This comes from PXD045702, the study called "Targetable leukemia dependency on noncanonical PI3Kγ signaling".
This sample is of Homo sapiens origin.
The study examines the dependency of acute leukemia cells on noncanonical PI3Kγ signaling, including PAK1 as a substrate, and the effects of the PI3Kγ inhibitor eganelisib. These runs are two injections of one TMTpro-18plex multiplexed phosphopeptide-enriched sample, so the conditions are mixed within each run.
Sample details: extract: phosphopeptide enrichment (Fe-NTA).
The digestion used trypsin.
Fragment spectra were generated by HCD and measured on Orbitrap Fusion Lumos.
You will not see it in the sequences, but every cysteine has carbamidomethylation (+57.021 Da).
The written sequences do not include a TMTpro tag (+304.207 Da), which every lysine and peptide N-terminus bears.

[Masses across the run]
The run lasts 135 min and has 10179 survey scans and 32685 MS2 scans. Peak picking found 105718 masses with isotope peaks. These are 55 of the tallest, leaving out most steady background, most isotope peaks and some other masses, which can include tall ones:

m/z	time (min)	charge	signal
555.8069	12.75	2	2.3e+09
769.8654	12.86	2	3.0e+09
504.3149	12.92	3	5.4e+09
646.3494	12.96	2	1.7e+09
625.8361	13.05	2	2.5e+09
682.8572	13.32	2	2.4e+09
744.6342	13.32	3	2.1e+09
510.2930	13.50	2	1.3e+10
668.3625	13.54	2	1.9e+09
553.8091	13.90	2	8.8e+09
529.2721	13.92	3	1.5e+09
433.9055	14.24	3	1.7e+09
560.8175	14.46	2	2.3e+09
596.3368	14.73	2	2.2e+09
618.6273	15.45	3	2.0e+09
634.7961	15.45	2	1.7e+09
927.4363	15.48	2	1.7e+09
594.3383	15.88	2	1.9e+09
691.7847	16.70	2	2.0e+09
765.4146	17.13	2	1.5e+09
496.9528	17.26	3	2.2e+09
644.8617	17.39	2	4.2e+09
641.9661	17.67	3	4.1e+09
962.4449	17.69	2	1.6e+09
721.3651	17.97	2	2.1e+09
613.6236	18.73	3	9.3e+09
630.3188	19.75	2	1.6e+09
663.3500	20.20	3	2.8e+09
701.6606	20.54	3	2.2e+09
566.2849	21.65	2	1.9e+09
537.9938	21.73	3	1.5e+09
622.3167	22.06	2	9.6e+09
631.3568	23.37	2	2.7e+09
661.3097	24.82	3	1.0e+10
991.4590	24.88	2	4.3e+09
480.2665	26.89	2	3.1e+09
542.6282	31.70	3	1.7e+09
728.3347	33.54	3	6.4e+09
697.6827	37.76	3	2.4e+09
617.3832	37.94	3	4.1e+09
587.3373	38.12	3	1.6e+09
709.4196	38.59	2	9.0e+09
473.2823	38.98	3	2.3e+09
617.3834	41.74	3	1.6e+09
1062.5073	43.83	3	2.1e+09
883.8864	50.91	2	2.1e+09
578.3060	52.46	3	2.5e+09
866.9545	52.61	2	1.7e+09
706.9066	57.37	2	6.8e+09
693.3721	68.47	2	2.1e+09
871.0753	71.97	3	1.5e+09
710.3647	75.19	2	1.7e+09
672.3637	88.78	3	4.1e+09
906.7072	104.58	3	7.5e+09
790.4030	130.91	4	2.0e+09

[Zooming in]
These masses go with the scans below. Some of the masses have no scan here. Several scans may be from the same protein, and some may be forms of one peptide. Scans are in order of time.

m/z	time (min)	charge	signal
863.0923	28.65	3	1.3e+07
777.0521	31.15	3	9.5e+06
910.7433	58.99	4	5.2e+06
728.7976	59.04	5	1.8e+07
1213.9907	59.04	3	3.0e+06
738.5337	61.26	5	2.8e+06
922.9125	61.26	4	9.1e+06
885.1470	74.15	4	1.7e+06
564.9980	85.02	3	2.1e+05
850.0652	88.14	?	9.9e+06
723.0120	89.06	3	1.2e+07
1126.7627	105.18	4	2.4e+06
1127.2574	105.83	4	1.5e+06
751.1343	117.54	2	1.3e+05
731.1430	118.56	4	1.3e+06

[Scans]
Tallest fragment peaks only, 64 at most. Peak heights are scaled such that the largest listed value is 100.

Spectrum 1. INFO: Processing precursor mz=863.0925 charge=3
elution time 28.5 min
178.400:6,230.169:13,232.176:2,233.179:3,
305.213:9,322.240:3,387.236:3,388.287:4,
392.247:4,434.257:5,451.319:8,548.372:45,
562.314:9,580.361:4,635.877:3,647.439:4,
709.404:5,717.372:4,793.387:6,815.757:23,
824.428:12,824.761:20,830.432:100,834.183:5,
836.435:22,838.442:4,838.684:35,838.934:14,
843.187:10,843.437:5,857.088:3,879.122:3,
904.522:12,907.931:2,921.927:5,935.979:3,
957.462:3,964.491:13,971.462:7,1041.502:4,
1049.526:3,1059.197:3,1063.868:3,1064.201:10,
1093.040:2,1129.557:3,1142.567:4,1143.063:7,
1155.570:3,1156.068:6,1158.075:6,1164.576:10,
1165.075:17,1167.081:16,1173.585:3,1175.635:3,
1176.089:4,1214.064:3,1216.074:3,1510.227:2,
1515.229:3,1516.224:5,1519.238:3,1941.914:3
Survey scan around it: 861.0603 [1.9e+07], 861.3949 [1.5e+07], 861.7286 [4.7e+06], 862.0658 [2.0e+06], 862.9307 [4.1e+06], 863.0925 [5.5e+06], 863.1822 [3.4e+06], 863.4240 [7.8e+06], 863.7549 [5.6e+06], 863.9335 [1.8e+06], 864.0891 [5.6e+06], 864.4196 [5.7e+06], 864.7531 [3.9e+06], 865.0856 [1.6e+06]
Matched peaks:
* 305.213 = tag ion
* 392.247 = b1
* 451.319 = y1
* 548.372 = y2
* 562.314 = b3-98
* 647.439 = y3
* 793.387 = b13-98^2+
* 830.432 = parent-98^3+
* 857.088 = parent-18^3+
* 904.522 = y5
* 921.927 = b15-98^2+
* 935.979 = y14^2+
* 964.491 = y15^2+
* 971.462 = b16-98^2+
* 1175.635 = y8
* 1941.914 = b16-98
Top hit: STS(+79.97)GPRPGCQPSSPCVPK
Chance of being right: 0.70
Other contenders: ST(+79.97)SGPRPGCQPSSPCVPK - 0.15; anything else - 0.15
The doubt is over which residue is modified.

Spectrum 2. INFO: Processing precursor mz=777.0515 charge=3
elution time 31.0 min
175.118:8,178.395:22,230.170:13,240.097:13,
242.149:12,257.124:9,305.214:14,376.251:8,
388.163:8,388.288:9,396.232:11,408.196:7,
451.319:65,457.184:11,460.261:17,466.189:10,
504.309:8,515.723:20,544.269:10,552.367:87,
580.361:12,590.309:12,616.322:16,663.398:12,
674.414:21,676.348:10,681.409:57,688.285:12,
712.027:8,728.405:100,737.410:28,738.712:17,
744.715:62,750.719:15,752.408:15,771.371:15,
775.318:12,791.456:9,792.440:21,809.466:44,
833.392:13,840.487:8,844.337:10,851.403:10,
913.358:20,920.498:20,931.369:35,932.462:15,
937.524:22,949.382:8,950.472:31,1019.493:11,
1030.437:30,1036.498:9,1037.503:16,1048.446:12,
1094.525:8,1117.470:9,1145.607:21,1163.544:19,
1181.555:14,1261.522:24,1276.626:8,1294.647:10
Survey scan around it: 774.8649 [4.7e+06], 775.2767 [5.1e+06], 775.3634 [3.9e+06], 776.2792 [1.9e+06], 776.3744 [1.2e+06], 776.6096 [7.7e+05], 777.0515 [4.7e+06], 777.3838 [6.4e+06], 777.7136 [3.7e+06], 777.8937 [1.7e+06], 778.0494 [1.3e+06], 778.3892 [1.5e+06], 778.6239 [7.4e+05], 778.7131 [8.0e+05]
Matched peaks:
* 242.149 = internal LQ
* 257.124 = internal QQ
* 305.214 = tag ion
* 396.232 = y4-18^2+
* 451.319 = y1
* 460.261 = y5-18^2+
* 552.367 = y2
* 590.309 = b3-98
* 663.398 = y3-18
* 681.409 = y3
* 688.285 = b3
* 771.371 = parent-17^3+
* 775.318 = b4
* 791.456 = y4-18
* 792.440 = y4-17
* 809.466 = y4
* 844.337 = b5-18
* 851.403 = b6-98
* 920.498 = y5-17
* 931.369 = b6-18
* 937.524 = y5
* 949.382 = b6
* 950.472 = b7-98
* 1030.437 = b7-18
* 1037.503 = b8-98
* 1048.446 = b7
* 1094.525 = b9-98
* 1117.470 = b8-18
* 1181.555 = b10-98
* 1261.522 = b10-18
* 1294.647 = b11-98
Top hit: S(+79.97)TDSSSVSGSLQQETK
Chance of being right: 0.70
Other contenders: ST(+79.97)DSSSVSGSLQQETK - 0.25
The doubt is over which residue is modified.

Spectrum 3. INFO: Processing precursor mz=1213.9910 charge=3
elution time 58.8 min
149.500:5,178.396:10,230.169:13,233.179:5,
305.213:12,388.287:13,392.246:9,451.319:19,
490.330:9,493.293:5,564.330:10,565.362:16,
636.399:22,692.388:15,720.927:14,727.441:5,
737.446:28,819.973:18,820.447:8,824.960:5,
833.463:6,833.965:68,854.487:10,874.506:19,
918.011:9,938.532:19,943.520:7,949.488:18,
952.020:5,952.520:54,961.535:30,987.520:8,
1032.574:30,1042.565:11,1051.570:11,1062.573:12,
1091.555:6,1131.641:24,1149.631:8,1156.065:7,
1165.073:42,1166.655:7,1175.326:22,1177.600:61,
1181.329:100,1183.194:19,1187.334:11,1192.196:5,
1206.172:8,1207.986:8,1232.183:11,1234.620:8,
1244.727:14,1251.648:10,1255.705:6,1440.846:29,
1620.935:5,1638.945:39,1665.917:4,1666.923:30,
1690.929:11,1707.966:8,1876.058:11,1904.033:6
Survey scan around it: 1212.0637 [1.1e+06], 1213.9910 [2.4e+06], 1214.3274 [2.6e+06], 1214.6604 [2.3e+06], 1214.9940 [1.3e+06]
Matched peaks:
* 305.213 = tag ion
* 392.246 = b1
* 451.319 = y1
* 490.330 = internal GK
* 493.293 = b2
* 564.330 = b3
* 565.362 = y2
* 636.399 = y3
* 692.388 = b4
* 720.927 = y11^2+
* 737.446 = y4
* 819.973 = y13^2+
* 820.447 = b5
* 824.960 = b10-18^2+
* 833.965 = b10^2+
* 854.487 = y14-98^2+
* 874.506 = y5
* 918.011 = b12^2+
* 938.532 = y16-98^2+
* 943.520 = y6-18
* 949.488 = b6
* 952.520 = b13-98^2+
* 961.535 = y6
* 987.520 = y16^2+
* 1032.574 = y7
* 1051.570 = b15-98^2+
* 1062.573 = b7
* 1091.555 = b15-18^2+
* 1131.641 = y8
* 1149.631 = b17-98^2+
* 1177.600 = b8
* 1181.329 = parent-98^3+
* 1183.194 = y18-98^2+
* 1206.172 = b18-98^2+
* 1207.986 = parent-18^3+
* 1232.183 = y18^2+
* 1234.620 = b9
* 1244.727 = y9
* 1255.705 = b19-98^2+
* 1440.846 = y11
* 1620.935 = y13-18
* 1638.945 = y13
* 1666.923 = b10
* 1707.966 = y14-98
* 1876.058 = y16-98
* 1904.033 = b13-98
Top hit: STAQQELDGKPAS(+79.97)PTPVIVASHTANK
Chance of being right: 0.99

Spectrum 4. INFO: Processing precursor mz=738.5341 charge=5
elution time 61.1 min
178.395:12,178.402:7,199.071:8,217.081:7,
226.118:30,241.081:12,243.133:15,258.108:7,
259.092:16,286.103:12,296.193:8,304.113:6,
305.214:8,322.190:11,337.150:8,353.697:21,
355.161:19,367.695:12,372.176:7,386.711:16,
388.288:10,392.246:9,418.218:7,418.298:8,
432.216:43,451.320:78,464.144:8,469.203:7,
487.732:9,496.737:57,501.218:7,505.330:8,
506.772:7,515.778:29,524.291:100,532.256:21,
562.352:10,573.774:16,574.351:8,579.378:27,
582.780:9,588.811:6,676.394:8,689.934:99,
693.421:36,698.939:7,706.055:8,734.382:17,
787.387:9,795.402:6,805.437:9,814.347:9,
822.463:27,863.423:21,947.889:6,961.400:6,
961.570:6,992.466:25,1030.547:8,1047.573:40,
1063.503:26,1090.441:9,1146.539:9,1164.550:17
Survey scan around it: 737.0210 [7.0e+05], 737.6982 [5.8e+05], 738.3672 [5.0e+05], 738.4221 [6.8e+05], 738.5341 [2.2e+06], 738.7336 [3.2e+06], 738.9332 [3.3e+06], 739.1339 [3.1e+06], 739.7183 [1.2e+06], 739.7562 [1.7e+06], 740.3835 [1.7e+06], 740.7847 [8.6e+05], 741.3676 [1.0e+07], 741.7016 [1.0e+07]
Matched peaks:
* 199.071 = internal DT-18
* 217.081 = internal DT
* 226.118 = internal PQ
* 241.081 = internal EE-18
* 243.133 = internal LE
* 258.108 = internal QE
* 259.092 = internal EE
* 286.103 = internal SDT-18
* 304.113 = internal SDT
* 305.214 = tag ion
* 337.150 = internal EPQ-18
* 355.161 = internal EPQ
* 372.176 = internal LEE
* 392.246 = b1
* 451.320 = y1
* 464.144 = internal TCSD
* 469.203 = internal PQEN
* 501.218 = internal LEEE
* 505.330 = b2
* 515.778 = y6-17^2+
* 524.291 = y6^2+
* 562.352 = y2-17
* 574.351 = b3-98
* 579.378 = y2
* 588.811 = y7^2+
* 676.394 = y3-17
* 693.421 = y3
* 734.382 = b4-98
* 805.437 = y4-17
* 814.347 = b4-18
* 822.463 = y4
* 863.423 = b5-98
* 961.400 = b5
* 992.466 = b6-98
* 1030.547 = y6-17
* 1047.573 = y6
* 1063.503 = b7-98
* 1090.441 = b6
* 1164.550 = b8-98
Top hit: SIS(+79.97)CEEATCSDTSESILEEEPQENQK
Chance of being right: 0.98

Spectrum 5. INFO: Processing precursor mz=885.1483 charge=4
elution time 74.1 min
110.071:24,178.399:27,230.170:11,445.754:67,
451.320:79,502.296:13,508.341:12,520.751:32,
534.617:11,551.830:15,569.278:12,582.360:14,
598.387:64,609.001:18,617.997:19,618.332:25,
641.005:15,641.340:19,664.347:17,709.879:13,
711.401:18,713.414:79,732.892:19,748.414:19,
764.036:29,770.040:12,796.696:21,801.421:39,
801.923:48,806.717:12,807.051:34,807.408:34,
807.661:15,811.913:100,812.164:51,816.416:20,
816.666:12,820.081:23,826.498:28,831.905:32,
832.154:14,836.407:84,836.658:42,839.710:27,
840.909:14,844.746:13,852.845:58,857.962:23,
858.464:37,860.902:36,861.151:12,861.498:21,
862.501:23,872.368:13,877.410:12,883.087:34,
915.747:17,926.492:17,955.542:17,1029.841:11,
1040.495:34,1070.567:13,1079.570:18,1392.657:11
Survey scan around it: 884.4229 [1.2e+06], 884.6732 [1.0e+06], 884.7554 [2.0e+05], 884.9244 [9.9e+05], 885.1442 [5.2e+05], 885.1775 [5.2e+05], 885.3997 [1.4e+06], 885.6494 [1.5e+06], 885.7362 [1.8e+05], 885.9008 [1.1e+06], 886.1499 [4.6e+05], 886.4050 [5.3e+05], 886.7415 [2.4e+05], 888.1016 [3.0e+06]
Matched peaks:
* 110.071 = imm H
* 445.754 = b5^2+
* 451.320 = y1
* 502.296 = b6^2+
* 534.617 = b11^3+
* 551.830 = b7^2+
* 598.387 = y2
* 617.997 = b13^3+
* 618.332 = b13^3+ 13C
* 713.414 = y3
* 732.892 = b10^2+
* 801.421 = b11^2+
* 801.923 = b11^2+ 13C
* 826.498 = y4
* 857.962 = b12^2+
* 858.464 = b12^2+ 13C
* 926.492 = b13^2+
* 955.542 = y5
* 1070.567 = y6
Top hit: RNTVDLVTTCHIHS(+79.97)S(+79.97)S(+79.97)DDEIDFK
Chance of being right: 0.95

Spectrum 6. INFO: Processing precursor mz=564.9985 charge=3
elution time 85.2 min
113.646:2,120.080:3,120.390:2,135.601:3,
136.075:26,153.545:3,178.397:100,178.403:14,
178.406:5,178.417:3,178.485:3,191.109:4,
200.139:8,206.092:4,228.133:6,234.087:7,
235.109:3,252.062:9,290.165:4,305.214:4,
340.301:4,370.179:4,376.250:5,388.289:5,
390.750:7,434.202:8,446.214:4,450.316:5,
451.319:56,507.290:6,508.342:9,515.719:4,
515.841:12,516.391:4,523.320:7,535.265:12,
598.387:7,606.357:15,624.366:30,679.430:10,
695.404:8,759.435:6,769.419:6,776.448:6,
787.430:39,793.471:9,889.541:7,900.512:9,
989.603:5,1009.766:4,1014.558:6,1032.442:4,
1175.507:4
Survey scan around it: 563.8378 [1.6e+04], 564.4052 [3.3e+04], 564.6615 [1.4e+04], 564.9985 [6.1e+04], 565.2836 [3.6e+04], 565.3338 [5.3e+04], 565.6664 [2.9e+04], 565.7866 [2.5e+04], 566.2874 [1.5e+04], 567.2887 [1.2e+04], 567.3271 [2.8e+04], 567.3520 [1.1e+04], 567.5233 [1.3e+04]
Matched peaks:
* 120.080 = imm F
* 136.075 = imm Y
* 200.139 = internal IN-28
* 228.133 = internal IN
* 305.214 = tag ion
* 376.250 = b1
* 451.319 = y1
* 523.320 = b2
* 606.357 = b3-18
* 624.366 = b3
* 679.430 = y3
* 759.435 = a4
* 769.419 = b4-18
* 776.448 = y4-17
* 787.430 = b4
* 793.471 = y4
* 900.512 = b5
* 1014.558 = b6
Top hit: AFTYINLDK
Chance of being right: 0.99

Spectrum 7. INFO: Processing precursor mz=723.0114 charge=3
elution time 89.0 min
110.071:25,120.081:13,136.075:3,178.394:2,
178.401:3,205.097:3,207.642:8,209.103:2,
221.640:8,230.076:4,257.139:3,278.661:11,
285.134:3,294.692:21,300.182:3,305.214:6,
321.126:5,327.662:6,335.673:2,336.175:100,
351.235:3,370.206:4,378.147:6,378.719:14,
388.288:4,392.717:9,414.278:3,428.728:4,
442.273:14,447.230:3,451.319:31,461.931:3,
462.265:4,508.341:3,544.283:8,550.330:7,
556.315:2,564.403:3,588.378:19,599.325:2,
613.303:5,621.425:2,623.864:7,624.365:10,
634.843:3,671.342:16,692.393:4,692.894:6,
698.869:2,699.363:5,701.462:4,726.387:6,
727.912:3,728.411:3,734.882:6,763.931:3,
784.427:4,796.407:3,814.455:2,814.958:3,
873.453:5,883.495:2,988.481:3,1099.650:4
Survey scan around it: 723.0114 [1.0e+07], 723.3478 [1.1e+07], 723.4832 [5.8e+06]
Matched peaks:
* 110.071 = imm H
* 120.081 = imm F
* 136.075 = imm Y
* 221.640 = b1^2+
* 278.661 = b2^2+
* 305.214 = tag ion
* 414.278 = a1
* 442.273 = b1
* 451.319 = y1
* 508.341 = y2
* 556.315 = b2
Top hit: HNLY(+79.97)EY(+79.97)DLFGK
Chance of being right: 0.85
Other contenders: anything else - 0.15

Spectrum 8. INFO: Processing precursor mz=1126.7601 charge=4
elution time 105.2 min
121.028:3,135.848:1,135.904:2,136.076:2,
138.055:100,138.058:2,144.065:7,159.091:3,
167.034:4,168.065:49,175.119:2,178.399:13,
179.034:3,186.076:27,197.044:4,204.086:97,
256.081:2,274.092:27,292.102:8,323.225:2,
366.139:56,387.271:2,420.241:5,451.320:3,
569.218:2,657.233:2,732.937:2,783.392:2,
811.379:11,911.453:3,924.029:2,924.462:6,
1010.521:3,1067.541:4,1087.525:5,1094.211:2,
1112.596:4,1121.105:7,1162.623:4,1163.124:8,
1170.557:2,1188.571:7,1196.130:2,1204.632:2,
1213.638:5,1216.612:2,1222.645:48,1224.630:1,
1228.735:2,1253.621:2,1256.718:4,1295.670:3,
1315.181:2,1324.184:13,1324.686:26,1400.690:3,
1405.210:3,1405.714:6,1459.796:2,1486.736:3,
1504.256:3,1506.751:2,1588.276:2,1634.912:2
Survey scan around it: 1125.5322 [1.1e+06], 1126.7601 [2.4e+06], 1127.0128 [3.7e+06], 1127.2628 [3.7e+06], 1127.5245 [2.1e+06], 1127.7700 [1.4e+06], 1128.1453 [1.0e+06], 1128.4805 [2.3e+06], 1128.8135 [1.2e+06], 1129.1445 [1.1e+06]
Matched peaks:
* 136.076 = imm Y
* 138.055 = HexNAc fragment oxonium
* 144.065 = HexNAc fragment oxonium
* 168.065 = HexNAc-2H2O oxonium
* 175.119 = y1
* 186.076 = HexNAc-H2O oxonium
* 204.086 = HexNAc oxonium
* 274.092 = NeuAc-H2O oxonium
* 292.102 = NeuAc oxonium
* 366.139 = HexHexNAc oxonium
* 387.271 = y3
* 420.241 = b1
* 657.233 = HexHexNAcNeuAc oxonium
* 811.379 = b4
* 924.462 = b5
* 1087.525 = b6
* 1121.105 = Y0^2+
* 1170.557 = b7-18
* 1188.571 = b7
* 1222.645 = Y1^2+
* 1295.670 = Y1+Fuc^2+
* 1324.184 = Y2^2+
* 1324.686 = Y2^2+ 13C
* 1405.210 = Y3^2+
* 1405.714 = Y3^2+ 13C
Top hit: DFEDLYTPVN(+2262.81)GSIVIVR
Chance of being right: 0.90

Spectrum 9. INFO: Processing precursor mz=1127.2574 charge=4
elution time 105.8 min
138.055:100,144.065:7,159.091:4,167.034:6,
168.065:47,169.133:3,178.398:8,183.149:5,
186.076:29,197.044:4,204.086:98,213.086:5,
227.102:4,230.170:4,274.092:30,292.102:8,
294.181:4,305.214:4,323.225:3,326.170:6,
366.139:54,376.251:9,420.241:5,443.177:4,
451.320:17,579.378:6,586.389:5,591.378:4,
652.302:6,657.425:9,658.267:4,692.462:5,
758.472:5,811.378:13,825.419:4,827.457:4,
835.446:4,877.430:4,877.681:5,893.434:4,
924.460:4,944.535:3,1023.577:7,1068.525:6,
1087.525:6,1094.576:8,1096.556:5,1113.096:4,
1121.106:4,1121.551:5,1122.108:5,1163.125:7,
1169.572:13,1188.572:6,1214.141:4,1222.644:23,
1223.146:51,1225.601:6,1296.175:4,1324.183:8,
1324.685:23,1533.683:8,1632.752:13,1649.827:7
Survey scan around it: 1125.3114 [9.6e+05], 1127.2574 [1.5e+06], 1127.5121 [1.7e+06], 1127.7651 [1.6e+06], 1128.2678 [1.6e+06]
Matched peaks:
* 138.055 = HexNAc fragment oxonium
* 144.065 = HexNAc fragment oxonium
* 168.065 = HexNAc-2H2O oxonium
* 186.076 = HexNAc-H2O oxonium
* 204.086 = HexNAc oxonium
* 274.092 = NeuAc-H2O oxonium
* 292.102 = NeuAc oxonium
* 305.214 = tag ion
* 366.139 = HexHexNAc oxonium
* 420.241 = b1
* 811.378 = b4
* 924.460 = b5
* 1087.525 = b6
* 1121.106 = Y0^2+
* 1188.572 = b7
* 1222.644 = Y1^2+
* 1223.146 = Y1^2+ 13C
* 1324.183 = Y2^2+
* 1324.685 = Y2^2+ 13C
Top hit: DFEDLYTPVN(+2262.81)GSIVIVR picked at isotope +2
Chance of being right: 0.90

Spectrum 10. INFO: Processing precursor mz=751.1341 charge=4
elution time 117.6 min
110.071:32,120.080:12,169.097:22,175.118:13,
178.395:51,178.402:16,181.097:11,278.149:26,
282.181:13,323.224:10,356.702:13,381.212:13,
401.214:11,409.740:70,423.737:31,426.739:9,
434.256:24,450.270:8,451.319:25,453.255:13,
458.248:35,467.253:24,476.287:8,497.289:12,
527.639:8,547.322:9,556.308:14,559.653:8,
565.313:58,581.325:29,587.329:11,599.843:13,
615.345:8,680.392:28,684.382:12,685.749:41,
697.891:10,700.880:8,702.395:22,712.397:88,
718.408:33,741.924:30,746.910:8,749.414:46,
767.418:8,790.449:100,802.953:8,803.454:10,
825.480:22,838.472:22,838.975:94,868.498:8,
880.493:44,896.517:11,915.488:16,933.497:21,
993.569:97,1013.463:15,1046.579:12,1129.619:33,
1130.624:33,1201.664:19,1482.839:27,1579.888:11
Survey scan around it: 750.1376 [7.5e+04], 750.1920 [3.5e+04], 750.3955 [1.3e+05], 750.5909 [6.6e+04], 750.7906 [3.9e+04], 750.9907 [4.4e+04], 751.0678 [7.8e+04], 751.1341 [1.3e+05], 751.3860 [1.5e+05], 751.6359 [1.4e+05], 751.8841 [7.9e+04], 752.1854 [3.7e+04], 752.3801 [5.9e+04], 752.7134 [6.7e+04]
Matched peaks:
* 110.071 = imm H
* 120.080 = imm F
* 169.097 = internal PA
* 175.118 = y1
* 282.181 = internal PAI
* 356.702 = y6^2+
* 401.214 = y3
* 434.256 = b1
* 450.270 = internal PPAIA
* 476.287 = internal PPPAI
* 497.289 = y9^2+
* 547.322 = internal PPPAIA
* 559.653 = y16^3+
* 581.325 = b2
* 587.329 = internal PPAIAH
* 615.345 = y5
* 680.392 = b3
* 712.397 = y6
* 741.924 = y14^2+
* 749.414 = b4-98
* 790.449 = y15^2+
* 825.480 = y7
* 838.975 = y16^2+
* 880.493 = y17-98^2+
* 896.517 = y8
* 933.497 = b6-98
* 993.569 = y9
* 1013.463 = b6-18
* 1046.579 = b7-98
* 1130.624 = y10
* 1201.664 = y11
* 1482.839 = y14
* 1579.888 = y15
Top hit: EFVS(+79.97)PSLT(+79.97)PPPAIAHPALPTIPER
Chance of being right: 0.95

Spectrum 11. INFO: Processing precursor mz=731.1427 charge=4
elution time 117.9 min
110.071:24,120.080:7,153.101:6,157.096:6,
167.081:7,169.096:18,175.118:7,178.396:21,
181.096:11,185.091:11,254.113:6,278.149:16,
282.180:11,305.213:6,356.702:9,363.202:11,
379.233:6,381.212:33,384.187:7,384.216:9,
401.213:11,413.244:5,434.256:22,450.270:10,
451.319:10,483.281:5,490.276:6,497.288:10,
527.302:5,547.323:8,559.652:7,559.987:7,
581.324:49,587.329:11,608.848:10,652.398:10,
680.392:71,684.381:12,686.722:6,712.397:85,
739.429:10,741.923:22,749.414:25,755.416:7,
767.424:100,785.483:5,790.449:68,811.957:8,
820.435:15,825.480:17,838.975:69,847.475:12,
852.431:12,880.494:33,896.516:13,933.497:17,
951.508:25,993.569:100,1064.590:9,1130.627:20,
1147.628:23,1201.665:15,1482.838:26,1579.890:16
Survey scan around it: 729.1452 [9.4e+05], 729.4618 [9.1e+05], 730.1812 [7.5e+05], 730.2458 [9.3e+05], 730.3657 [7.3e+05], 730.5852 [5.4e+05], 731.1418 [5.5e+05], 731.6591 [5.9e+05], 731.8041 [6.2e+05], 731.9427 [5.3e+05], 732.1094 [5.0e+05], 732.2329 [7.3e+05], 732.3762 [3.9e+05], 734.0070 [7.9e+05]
Compared with scan 10, this peptide measures about 79.97 Da lighter. Recurring here: that scan's y10, y11, y14, y14^2+, y15, y15^2+, y16^2+ and y16^3+.
Matched peaks:
* 110.071 = imm H
* 120.080 = imm F
* 157.096 = internal SP-28
* 167.081 = internal SP-18
* 169.096 = internal PA
* 175.118 = y1
* 185.091 = internal SP
* 282.180 = internal PAI
* 305.213 = tag ion
* 356.702 = y6^2+
* 363.202 = internal PPPA
* 379.233 = internal PPAI
* 384.187 = y3-17
* 401.213 = y3
* 413.244 = y7^2+
* 434.256 = b1
* 450.270 = internal PPAIA
* 490.276 = internal PAIAH
* 497.288 = y9^2+
* 527.302 = y15^3+
* 547.323 = internal PPPAIA
* 559.652 = y16^3+
* 559.987 = y16^3+ 13C
* 581.324 = b2
* 587.329 = internal PPAIAH
* 652.398 = a3
* 680.392 = b3
* 712.397 = y6
* 739.429 = a4
* 741.923 = y14^2+
* 749.414 = b4-18
* 767.424 = b4
* 790.449 = y15^2+
* 825.480 = y7
* 838.975 = y16^2+
* 880.494 = y17-98^2+
* 896.516 = y8
* 933.497 = b6-18
* 951.508 = b6
* 993.569 = y9
* 1064.590 = b7
* 1130.627 = y10
* 1147.628 = b8-98
* 1201.665 = y11
* 1482.838 = y14
* 1579.890 = y15
Top hit: EFVSPSLT(+79.97)PPPAIAHPALPTIPER
Chance of being right: 0.99

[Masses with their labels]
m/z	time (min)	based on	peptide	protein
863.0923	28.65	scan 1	STS(+79.97)GPRPGCQPSSPCVPK (site uncertain)	TRAFD1
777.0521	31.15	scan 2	S(+79.97)TDSSSVSGSLQQETK (site uncertain)	CAAP1
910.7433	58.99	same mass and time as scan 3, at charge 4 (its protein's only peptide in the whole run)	STAQQELDGKPAS(+79.97)PTPVIVASHTANK	COPB2 (rests on one peptide)
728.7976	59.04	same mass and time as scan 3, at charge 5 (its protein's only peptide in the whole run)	STAQQELDGKPAS(+79.97)PTPVIVASHTANK	COPB2 (rests on one peptide)
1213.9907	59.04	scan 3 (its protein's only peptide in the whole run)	STAQQELDGKPAS(+79.97)PTPVIVASHTANK	COPB2 (rests on one peptide)
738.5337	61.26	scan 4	SIS(+79.97)CEEATCSDTSESILEEEPQENQK	URI1
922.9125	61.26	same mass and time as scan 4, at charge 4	SIS(+79.97)CEEATCSDTSESILEEEPQENQK	URI1
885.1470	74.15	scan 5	RNTVDLVTTCHIHS(+79.97)S(+79.97)S(+79.97)DDEIDFK	PPP6R3
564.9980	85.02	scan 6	AFTYINLDK	TFRC
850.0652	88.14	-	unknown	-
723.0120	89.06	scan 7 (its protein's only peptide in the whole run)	HNLY(+79.97)EY(+79.97)DLFGK	ZNF569 (rests on one peptide)
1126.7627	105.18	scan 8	DFEDLYTPVN(+2262.81)GSIVIVR	TFRC
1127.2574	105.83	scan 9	DFEDLYTPVN(+2262.81)GSIVIVR picked at isotope +2	TFRC
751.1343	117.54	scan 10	EFVS(+79.97)PSLT(+79.97)PPPAIAHPALPTIPER	URI1
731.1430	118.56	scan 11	EFVSPSLT(+79.97)PPPAIAHPALPTIPER	URI1

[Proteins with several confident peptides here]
- Scans 4, 10 and 11: 2 peptides of Unconventional prefoldin RPB5 interactor 1 (URI1, O94763). These scans cover residues 440-465 and 485-508 of its 535 residues.
- Scans 6, 8 and 9: 2 peptides of Transferrin receptor protein 1 (TFRC, P02786). These scans cover residues 242-258 and 478-486 of its 760 residues.